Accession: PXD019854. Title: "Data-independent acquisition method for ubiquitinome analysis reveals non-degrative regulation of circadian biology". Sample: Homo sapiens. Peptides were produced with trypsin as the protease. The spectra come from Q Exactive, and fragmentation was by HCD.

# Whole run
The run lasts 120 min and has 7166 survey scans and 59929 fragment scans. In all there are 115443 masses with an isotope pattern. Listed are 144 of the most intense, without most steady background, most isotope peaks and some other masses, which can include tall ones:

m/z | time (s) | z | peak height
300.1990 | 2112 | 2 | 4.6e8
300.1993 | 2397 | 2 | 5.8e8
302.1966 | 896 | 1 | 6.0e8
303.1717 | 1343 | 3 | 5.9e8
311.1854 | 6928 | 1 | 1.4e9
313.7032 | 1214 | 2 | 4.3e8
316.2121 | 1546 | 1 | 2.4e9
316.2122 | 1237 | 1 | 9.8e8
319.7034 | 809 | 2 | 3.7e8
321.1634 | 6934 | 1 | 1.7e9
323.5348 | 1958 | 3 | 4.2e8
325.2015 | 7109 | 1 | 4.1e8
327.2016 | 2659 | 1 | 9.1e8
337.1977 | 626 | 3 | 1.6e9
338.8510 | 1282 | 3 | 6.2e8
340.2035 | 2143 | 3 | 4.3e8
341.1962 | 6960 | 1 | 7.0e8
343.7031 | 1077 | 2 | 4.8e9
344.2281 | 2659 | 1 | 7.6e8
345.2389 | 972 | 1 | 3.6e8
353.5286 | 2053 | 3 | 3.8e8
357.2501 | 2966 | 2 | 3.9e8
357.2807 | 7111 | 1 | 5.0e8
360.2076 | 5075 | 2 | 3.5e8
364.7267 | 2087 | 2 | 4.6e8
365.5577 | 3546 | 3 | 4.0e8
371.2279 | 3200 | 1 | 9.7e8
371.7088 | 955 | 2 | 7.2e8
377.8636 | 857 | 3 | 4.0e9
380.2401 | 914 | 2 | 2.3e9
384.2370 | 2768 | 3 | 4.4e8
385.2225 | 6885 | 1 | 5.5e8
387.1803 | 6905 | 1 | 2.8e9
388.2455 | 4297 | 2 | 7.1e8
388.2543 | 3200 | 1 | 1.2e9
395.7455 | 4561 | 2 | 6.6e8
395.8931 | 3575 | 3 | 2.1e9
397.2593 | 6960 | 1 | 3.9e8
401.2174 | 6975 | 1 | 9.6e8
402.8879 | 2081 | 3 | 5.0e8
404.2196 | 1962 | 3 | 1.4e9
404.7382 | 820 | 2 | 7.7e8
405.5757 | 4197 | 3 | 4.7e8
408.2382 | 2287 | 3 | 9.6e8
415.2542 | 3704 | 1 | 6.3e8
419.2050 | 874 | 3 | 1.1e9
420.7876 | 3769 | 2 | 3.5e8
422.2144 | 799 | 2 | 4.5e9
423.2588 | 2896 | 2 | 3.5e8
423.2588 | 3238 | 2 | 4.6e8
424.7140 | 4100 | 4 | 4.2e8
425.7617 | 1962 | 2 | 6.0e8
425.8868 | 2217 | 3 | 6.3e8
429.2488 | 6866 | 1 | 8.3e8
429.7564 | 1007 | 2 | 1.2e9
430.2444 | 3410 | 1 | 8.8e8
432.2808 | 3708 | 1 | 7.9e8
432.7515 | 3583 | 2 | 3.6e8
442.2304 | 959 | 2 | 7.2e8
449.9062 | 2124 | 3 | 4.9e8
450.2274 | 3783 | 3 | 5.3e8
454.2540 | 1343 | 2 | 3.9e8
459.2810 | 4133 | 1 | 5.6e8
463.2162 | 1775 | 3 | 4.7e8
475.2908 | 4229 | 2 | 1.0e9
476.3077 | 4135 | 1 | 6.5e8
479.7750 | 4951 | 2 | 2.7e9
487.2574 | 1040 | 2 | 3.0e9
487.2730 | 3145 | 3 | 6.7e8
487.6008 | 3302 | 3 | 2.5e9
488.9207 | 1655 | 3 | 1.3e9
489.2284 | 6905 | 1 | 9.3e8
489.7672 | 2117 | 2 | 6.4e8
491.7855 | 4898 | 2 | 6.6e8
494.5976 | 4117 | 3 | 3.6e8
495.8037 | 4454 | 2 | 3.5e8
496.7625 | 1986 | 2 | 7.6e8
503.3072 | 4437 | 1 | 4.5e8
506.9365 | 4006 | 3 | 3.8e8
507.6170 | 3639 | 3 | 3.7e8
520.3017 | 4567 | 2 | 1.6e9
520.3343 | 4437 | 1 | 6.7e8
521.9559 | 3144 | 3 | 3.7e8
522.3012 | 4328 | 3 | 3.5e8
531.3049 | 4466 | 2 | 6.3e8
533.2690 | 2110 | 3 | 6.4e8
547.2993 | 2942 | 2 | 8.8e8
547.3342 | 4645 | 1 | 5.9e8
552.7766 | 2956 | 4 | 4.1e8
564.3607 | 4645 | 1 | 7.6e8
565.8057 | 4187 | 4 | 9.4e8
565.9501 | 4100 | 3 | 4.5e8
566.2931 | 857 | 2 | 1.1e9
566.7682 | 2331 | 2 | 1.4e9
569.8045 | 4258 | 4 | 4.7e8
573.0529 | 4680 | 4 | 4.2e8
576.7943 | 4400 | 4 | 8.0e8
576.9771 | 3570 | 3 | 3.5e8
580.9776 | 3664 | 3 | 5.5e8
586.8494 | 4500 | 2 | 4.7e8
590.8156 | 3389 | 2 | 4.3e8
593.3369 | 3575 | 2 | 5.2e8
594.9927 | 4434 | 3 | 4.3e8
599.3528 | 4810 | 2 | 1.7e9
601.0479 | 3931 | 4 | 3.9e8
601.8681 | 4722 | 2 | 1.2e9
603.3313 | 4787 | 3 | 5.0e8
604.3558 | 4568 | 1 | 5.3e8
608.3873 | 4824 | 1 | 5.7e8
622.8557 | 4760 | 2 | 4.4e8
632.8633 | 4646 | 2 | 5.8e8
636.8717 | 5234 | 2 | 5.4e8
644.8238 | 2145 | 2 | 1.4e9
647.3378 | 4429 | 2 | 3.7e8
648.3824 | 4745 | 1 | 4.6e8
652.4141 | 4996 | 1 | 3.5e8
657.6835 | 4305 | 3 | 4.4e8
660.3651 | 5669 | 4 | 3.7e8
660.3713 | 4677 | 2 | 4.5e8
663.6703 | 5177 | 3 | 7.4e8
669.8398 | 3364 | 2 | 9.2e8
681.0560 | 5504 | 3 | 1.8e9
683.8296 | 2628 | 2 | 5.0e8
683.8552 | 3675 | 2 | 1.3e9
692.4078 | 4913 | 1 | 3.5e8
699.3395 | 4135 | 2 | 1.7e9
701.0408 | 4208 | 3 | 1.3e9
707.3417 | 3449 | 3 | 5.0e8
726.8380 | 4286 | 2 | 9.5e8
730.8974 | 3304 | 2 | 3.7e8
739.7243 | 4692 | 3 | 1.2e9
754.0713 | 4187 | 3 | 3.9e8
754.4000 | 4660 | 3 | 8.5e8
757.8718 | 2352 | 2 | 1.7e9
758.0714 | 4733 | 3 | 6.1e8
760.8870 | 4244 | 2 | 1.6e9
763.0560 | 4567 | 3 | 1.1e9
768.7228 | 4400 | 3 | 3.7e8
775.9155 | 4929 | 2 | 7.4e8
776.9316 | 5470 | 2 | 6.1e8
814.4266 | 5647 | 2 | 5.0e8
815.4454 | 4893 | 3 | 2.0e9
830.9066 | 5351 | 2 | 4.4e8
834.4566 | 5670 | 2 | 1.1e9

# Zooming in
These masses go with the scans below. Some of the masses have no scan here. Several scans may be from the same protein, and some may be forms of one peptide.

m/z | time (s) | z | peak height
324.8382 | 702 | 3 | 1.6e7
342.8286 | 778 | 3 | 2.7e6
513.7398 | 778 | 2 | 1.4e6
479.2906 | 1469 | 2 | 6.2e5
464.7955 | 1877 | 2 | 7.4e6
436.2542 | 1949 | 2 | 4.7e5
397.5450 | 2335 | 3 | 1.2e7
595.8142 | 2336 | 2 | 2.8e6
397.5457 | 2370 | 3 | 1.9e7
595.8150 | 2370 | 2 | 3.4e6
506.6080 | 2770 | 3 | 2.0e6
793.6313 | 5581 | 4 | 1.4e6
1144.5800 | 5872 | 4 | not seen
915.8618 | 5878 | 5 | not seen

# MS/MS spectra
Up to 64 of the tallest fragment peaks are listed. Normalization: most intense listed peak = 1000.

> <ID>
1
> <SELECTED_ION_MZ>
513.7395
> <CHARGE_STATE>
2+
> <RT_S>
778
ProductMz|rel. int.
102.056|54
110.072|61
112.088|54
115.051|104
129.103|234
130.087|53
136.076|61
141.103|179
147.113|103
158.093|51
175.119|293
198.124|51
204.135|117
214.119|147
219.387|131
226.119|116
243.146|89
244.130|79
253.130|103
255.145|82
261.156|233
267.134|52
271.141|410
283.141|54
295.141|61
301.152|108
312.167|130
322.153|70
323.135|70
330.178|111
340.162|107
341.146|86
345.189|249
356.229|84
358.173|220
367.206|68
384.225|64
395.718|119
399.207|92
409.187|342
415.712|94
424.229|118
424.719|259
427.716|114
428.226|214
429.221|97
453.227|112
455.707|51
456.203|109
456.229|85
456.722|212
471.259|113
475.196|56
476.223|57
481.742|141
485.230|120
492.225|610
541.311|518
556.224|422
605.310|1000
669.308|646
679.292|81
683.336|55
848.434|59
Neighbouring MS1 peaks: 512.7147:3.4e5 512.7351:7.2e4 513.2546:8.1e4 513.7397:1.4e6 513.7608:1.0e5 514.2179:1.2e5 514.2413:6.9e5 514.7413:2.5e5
Identified fragments:
175.119: y1
322.153: y2
409.187: y3
556.224: y4
669.308: y5
456.229: y6^2+
358.173: b2
471.259: b3
158.093: y1-NH3
345.189: y3-CH4SO
492.225: y4-CH4SO
605.310: y5-CH4SO
424.229: y6-CH4SO^2+
340.162: b2-H2O
341.146: b2-NH3
330.178: a2
481.742: precursor-CH4SO^2+
112.088: Imm-R-NH3
Potential peptides:
  DK(gg)LM(ox)SM(ox)R (very strong, 99%)
From: Cilia- and flagella-associated protein 36 (CFAP36, Q96G28)

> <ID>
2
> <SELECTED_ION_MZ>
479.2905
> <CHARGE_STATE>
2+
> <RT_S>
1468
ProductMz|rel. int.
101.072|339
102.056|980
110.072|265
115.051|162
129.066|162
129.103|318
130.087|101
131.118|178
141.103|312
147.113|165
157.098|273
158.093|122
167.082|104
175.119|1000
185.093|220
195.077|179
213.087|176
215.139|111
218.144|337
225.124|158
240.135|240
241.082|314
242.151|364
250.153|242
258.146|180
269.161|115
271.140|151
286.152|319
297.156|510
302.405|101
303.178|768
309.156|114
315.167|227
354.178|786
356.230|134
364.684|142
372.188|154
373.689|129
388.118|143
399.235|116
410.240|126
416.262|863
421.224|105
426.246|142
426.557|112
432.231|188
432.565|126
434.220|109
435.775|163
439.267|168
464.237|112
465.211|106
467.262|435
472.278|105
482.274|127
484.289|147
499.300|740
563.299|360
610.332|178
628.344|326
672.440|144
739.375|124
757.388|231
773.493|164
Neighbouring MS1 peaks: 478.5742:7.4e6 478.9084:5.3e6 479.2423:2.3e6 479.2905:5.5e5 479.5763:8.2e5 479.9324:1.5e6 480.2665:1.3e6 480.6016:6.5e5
Identified fragments:
147.113: y1
672.440: y5
773.493: y6
435.775: y7^2+
185.093: b2
129.103: y1-H2O
130.087: y1-NH3
167.082: b2-H2O
157.098: a2
258.146: a3
Potential peptides:
  SPTGLK(gg)LK (moderate, 70%)
From: Zinc finger protein 75A (ZNF75A, Q96N20), if the peptide is right

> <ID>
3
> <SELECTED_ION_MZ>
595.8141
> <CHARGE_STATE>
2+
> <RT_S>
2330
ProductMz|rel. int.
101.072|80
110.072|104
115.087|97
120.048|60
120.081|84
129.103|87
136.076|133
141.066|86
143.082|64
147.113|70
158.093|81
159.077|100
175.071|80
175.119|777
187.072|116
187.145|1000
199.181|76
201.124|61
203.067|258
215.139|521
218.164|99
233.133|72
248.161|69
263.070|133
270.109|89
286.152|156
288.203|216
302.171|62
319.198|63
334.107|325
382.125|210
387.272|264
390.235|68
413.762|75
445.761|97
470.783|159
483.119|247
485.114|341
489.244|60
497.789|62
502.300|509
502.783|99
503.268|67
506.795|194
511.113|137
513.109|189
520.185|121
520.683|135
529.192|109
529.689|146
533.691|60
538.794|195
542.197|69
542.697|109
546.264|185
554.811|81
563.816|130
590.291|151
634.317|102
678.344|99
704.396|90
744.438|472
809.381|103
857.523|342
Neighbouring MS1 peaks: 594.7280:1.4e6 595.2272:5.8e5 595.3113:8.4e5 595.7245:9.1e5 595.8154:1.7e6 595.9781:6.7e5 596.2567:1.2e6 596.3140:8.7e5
Identified fragments:
175.119: y1
288.203: y2
387.272: y3
502.300: y4
744.438: y5
857.523: y6
502.783: y7^2+
187.072: b2
334.107: b3
158.093: y1-NH3
470.783: y7-CH4SO^2+
270.109: b3-CH4SO
159.077: a2
563.816: precursor-CH4SO^2+
503.268: internal-M(ox)LK(gg)
Potential peptides:
  ADM(ox)LK(gg)DVIR (very strong, 99%)
From: Melanoma-associated antigen D4 (MAGED4, Q96JG8)
Likely co-fragmented peptide: AALAHSEEVTASQVAATK, 3+, precursor 595.31. Ions: b2 143.082, y1 147.113, y2 248.161, y3 319.198, y4 390.235, y7 704.396, b8 809.381

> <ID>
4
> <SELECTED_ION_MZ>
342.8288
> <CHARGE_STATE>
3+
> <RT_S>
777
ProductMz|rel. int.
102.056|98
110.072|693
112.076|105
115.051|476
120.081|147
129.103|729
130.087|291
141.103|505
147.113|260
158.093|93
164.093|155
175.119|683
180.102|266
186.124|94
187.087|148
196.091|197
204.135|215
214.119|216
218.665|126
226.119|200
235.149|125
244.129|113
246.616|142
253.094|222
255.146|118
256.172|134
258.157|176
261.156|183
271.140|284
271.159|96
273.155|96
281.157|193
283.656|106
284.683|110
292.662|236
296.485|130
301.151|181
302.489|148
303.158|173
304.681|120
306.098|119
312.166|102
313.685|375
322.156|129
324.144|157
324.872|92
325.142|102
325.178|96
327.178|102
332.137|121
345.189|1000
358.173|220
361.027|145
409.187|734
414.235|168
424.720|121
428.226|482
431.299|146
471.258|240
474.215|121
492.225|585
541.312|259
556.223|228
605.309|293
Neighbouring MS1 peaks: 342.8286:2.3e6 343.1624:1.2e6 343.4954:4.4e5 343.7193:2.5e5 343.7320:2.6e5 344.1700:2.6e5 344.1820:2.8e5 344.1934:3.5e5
The same neutral mass as scan 1, at another charge and at about the same time. Shared peaks include that scan's b2, b3, y1, y2, y3 and y4.
Identified fragments:
175.119: y1
322.156: y2
409.187: y3
556.223: y4
358.173: b2
471.258: b3
158.093: y1-NH3
258.157: y2-CH4SO
345.189: y3-CH4SO
196.091: y3-H2O^2+
492.225: y4-CH4SO
605.309: y5-CH4SO
Potential peptides:
  DK(gg)LM(ox)SM(ox)R (very strong, 99%)
From: Cilia- and flagella-associated protein 36 (CFAP36, Q96G28)

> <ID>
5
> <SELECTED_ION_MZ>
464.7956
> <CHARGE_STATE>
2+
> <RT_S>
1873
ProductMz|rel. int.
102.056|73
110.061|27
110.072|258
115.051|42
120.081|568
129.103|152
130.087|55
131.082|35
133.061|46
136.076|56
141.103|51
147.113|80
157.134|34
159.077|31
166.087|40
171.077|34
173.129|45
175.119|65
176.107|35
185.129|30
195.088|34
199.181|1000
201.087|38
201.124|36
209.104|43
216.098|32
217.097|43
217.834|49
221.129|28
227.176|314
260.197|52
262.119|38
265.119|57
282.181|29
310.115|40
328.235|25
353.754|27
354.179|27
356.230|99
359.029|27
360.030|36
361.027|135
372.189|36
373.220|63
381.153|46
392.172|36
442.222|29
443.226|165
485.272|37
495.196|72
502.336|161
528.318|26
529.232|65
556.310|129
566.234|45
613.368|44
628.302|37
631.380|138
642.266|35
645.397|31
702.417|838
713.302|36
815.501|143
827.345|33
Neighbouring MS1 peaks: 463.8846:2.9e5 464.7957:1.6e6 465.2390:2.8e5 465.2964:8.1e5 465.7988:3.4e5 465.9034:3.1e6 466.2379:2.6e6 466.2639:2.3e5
Identified fragments:
147.113: y1
260.197: y2
502.336: y3
631.380: y4
702.417: y5
815.501: y6
227.176: b2
129.103: y1-H2O
130.087: y1-NH3
613.368: y4-H2O
199.181: a2
157.134: internal-LA-CO
185.129: internal-LA
201.087: internal-AE
328.235: internal-K(gg)L-CO
354.179: internal-EK(gg)-H2O
356.230: internal-K(gg)L
372.189: internal-EK(gg)
443.226: internal-AEK(gg)
485.272: internal-EK(gg)L
556.310: internal-LAEK(gg)
102.056: Imm-E
Potential peptides:
  LLAEK(gg)LK (moderate, 65%)
  ILAEK(gg)LK (very weak, 35%)
From: Cilia- and flagella-associated protein 36 (CFAP36, Q96G28) (or a close relative)

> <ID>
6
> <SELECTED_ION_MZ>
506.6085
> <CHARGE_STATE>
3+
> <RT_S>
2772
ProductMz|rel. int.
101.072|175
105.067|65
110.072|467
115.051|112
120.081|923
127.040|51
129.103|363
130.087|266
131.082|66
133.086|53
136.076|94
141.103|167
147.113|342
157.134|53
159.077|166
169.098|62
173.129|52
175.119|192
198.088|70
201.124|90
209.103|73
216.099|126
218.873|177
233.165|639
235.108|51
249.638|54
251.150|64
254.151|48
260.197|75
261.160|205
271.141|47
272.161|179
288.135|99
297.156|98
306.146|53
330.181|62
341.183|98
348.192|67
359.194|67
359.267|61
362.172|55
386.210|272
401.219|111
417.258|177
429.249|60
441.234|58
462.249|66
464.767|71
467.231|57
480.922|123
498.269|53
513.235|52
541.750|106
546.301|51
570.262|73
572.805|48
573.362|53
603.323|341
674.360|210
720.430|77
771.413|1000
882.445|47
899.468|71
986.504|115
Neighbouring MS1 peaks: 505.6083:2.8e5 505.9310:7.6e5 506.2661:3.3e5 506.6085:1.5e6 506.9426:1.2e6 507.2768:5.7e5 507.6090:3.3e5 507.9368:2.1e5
Identified fragments:
175.119: y1
417.258: y2
546.301: y3
603.323: y4
674.360: y5
771.413: y6
386.210: y6^2+
899.468: y7
986.504: y8
261.160: b2
348.192: b3
882.445: y7-NH3
441.234: y7-H2O^2+
330.181: b3-H2O
401.219: b4-H2O
233.165: a2
131.082: internal-SA-CO
141.103: internal-PA-CO
159.077: internal-SA
169.098: internal-PA
173.129: internal-LS-CO
198.088: internal-SQ-H2O
201.124: internal-LS
216.099: internal-SQ
235.108: internal-FS
254.151: internal-SAL-H2O
272.161: internal-SAL
288.135: internal-FSA-H2O
297.156: internal-QPA
306.146: internal-FSA
359.194: internal-SALS
101.072: Imm-Q
120.081: Imm-F
Potential peptides:
  LFSALSQPAGEK(gg)R (very strong, 99%)
From: Dynein axonemal assembly factor 9 (DNAAF9, Q5TEA3)

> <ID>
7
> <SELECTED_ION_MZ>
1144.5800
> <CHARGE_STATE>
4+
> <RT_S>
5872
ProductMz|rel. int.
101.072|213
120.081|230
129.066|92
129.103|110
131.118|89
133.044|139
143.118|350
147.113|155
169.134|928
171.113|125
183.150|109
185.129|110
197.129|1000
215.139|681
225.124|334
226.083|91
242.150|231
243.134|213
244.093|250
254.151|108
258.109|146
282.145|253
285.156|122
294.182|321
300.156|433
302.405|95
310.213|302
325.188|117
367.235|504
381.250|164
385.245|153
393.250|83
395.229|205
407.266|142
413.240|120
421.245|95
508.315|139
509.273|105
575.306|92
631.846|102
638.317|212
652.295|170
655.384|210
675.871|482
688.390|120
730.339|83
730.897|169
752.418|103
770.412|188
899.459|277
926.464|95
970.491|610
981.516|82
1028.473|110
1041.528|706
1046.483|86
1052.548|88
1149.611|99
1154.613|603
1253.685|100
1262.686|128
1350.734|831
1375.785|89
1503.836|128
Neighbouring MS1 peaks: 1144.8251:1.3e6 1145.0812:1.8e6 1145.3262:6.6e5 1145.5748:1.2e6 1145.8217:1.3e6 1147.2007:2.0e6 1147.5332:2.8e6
Identified fragments:
147.113: y1
294.182: y2
407.266: y3
508.315: y4
655.384: y5
770.412: y6
899.459: y7
970.491: y8
1041.528: y9
1154.613: y10
1253.685: y11
1350.734: y12
675.871: y12^2+
243.134: b2
300.156: b3
413.240: b4
1046.483: b9
129.103: y1-H2O
730.897: y13-H2O^2+
225.124: b2-H2O
282.145: b3-H2O
395.229: b4-H2O
509.273: b5-H2O
638.317: b6-H2O
1028.473: b9-H2O
215.139: a2
385.245: a4
143.118: internal-IG-CO
169.134: internal-PV-CO
171.113: internal-IG
185.129: internal-LA
197.129: internal-PV
226.083: internal-NE-H2O
242.150: internal-LQ
244.093: internal-NE
258.109: internal-QE
285.156: internal-GIN
310.213: internal-PVL
325.188: internal-QPV
381.250: internal-PVLA
101.072: Imm-Q
120.081: Imm-F
133.044: Imm-C(cam)
Potential peptides:
  EIGINEDQFQEAC(cam)TSPLAK(gg)THTSQAILQPVLAAEDFTIFK (strong, 90%)
From: Cilia- and flagella-associated protein 36 (CFAP36, Q96G28)

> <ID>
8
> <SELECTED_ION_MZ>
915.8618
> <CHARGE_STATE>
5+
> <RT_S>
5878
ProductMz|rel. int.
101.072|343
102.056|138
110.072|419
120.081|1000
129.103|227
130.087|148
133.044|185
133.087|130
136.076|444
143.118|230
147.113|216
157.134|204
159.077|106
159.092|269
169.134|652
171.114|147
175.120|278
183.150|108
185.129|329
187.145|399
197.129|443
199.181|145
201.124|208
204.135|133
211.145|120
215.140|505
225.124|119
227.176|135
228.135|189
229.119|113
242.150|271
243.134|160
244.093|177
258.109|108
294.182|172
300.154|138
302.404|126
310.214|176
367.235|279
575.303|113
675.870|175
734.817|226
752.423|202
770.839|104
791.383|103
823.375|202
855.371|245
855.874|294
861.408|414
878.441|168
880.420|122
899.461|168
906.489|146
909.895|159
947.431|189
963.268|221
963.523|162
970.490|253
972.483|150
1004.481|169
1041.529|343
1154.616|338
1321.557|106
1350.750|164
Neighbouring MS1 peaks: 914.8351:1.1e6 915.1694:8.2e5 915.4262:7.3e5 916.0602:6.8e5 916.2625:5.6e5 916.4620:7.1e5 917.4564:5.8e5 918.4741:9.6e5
Same neutral mass as scan 7, in a different charge state and at about the same time. Recurring here: that scan's y1, y2, y7, y8, y9, y10, y12 and y12^2+.
Identified fragments:
147.113: y1
294.182: y2
204.135: y3^2+
899.461: y7
970.490: y8
1041.529: y9
1154.616: y10
1350.750: y12
675.870: y12^2+
243.134: b2
300.154: b3
129.103: y1-H2O
130.087: y1-NH3
225.124: b2-H2O
102.056: a1
215.140: a2
310.214: internal-PVL
101.072: Imm-Q
110.072: Imm-H
120.081: Imm-F
133.044: Imm-C(cam)
Potential peptides:
  EIGINEDQFQEAC(cam)TSPLAK(gg)THTSQAILQPVLAAEDFTIFK (strong, 90%)
From: Cilia- and flagella-associated protein 36 (CFAP36, Q96G28)

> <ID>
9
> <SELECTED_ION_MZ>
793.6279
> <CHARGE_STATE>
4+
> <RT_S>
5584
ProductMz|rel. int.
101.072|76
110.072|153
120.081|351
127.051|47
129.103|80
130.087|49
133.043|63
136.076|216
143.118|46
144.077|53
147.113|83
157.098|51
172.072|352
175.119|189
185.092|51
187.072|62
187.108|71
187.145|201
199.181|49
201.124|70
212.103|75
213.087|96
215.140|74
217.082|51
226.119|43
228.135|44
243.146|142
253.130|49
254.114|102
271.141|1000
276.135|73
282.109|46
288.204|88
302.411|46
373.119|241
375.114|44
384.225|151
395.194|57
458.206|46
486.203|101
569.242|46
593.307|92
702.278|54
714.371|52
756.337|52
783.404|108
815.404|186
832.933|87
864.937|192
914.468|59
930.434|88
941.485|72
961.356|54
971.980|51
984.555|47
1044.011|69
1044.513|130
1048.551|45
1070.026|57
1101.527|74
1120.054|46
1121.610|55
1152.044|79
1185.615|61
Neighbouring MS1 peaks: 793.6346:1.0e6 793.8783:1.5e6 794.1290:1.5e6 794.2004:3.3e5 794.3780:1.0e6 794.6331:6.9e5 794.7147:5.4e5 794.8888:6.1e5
Identified fragments:
175.119: y1
288.204: y2
1048.551: y7
1185.615: y8
593.307: y8^2+
714.371: y10^2+
815.404: y12^2+
864.937: y13^2+
914.468: y14^2+
971.980: y15^2+
1044.011: y17^2+
1101.527: y18^2+
1152.044: y19^2+
172.072: b2
271.141: b3
384.225: b4
756.337: b7
984.555: y7-CH4SO
1121.610: y8-CH4SO
783.404: y12-CH4SO^2+
832.933: y13-CH4SO^2+
1120.054: y19-CH4SO^2+
253.130: b3-H2O
254.114: b3-NH3
144.077: a2
243.146: a3
129.103: internal-GV-CO
157.098: internal-GV
185.092: internal-PD-CO
187.108: internal-VS
187.145: internal-LT-CO
213.087: internal-PD
215.140: internal-LT
217.082: internal-TD
373.119: internal-PDC(cam)
375.114: internal-DGSD
486.203: internal-LPDC(cam)
702.278: internal-PDC(cam)LTD
110.072: Imm-H
133.043: Imm-C(cam)
1044.513: y17^2+ M+1
Potential peptides:
  NGVLPDC(cam)LTDGSDVVSDLEHEEM(ox)K(gg)ILR (very strong, 99%)
From: Cilia- and flagella-associated protein 36 (CFAP36, Q96G28)

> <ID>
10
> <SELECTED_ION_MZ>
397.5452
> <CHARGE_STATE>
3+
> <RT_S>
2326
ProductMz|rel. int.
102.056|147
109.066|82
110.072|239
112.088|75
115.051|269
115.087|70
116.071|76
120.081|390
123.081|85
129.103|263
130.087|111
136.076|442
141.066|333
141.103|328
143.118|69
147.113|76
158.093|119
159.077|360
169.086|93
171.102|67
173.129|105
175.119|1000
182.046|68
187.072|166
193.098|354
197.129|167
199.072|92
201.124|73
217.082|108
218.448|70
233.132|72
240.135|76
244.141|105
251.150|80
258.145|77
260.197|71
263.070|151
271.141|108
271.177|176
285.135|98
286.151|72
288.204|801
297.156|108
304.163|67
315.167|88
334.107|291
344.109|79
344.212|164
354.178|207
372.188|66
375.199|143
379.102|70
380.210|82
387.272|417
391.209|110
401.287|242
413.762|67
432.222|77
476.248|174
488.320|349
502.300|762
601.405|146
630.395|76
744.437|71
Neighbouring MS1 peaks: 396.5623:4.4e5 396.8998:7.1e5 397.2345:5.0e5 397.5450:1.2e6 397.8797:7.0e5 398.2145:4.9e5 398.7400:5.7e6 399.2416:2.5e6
Same neutral mass as scan 3, in a different charge state and at about the same time. Recurring here: that scan's b2, b3, y1, y2, y3, y4 and y5.
Identified fragments:
175.119: y1
288.204: y2
387.272: y3
502.300: y4
744.437: y5
187.072: b2
334.107: b3
158.093: y1-NH3
271.177: y2-NH3
159.077: a2
112.088: Imm-R-NH3
Potential peptides:
  ADM(ox)LK(gg)DVIR (very strong, 99%)
From: Melanoma-associated antigen D4 (MAGED4, Q96JG8)

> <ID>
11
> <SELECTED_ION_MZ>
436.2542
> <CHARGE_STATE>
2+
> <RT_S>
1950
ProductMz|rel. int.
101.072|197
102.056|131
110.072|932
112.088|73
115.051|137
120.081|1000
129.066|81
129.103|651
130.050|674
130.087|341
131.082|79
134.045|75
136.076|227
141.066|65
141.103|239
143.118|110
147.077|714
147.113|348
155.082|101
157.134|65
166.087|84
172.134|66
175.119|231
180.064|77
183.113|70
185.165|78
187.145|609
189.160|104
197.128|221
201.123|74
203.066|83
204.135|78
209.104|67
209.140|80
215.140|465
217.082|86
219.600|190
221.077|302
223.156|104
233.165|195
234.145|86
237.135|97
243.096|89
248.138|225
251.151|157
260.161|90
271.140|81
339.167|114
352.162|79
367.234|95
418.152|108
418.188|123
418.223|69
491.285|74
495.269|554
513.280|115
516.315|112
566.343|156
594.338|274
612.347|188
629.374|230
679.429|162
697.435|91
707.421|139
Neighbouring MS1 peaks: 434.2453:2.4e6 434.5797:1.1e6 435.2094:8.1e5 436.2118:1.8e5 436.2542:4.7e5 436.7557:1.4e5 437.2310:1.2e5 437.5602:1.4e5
Identified fragments: no ion series assigned
Potential peptides: unidentified

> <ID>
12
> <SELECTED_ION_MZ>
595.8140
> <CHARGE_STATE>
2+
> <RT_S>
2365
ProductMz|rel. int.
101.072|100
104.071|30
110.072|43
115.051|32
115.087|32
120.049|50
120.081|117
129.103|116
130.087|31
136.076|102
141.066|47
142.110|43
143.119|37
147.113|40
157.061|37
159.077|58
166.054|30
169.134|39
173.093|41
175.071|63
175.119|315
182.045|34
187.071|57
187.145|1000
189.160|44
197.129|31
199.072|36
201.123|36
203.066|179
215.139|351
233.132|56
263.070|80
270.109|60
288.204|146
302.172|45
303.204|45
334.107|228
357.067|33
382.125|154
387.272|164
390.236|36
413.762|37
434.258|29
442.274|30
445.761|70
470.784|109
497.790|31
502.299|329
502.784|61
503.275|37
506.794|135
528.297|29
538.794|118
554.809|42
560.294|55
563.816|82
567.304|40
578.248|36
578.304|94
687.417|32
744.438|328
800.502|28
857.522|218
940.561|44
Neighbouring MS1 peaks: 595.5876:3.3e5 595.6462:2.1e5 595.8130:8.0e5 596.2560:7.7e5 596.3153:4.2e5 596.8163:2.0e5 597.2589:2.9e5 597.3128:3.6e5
Same precursor as scan 3. Shared peaks include scan 3's b3, y1, y2, y3, y4, y5, y6 and y7^2+.
Identified fragments:
175.119: y1
288.204: y2
387.272: y3
502.299: y4
744.438: y5
857.522: y6
502.784: y7^2+
560.294: y8^2+
187.071: b2
334.107: b3
940.561: y7-CH4SO
470.784: y7-CH4SO^2+
528.297: y8-CH4SO^2+
270.109: b3-CH4SO
159.077: a2
563.816: precursor-CH4SO^2+
Potential peptides:
  ADM(ox)LK(gg)DVIR (very strong, 99%)
From: Melanoma-associated antigen D4 (MAGED4, Q96JG8)

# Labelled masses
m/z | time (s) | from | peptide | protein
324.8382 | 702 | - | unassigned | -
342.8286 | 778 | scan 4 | DK(gg)LM(ox)SM(ox)R | CFAP36
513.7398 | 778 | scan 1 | DK(gg)LM(ox)SM(ox)R | CFAP36
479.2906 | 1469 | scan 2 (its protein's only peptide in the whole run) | SPTGLK(gg)LK (uncertain) | ZNF75A, if the peptide is right (rests on one peptide)
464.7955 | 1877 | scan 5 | LLAEK(gg)LK (I or L uncertain) | CFAP36 (or a close relative)
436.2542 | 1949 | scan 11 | unassigned | -
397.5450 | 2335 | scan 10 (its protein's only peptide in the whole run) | ADM(ox)LK(gg)DVIR | MAGED4 (rests on one peptide)
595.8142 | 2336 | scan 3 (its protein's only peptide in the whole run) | ADM(ox)LK(gg)DVIR | MAGED4 (rests on one peptide)
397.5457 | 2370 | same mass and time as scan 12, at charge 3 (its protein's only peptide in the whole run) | ADM(ox)LK(gg)DVIR | MAGED4 (rests on one peptide)
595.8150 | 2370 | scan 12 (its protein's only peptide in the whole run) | ADM(ox)LK(gg)DVIR | MAGED4 (rests on one peptide)
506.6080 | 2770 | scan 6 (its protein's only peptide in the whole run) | LFSALSQPAGEK(gg)R | DNAAF9 (rests on one peptide)
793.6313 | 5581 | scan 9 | NGVLPDC(cam)LTDGSDVVSDLEHEEM(ox)K(gg)ILR | CFAP36
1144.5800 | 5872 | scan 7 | EIGINEDQFQEAC(cam)TSPLAK(gg)THTSQAILQPVLAAEDFTIFK | CFAP36
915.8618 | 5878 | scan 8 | EIGINEDQFQEAC(cam)TSPLAK(gg)THTSQAILQPVLAAEDFTIFK | CFAP36

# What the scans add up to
- Scans 1, 4, 5, 7, 8 and 9: 4 peptides of Cilia- and flagella-associated protein 36 (CFAP36, Q96G28). These scans cover residues 71-110, 132-158, 281-287 and 330-336 of its 342 residues. 1 of the peptides could also come from a close relative.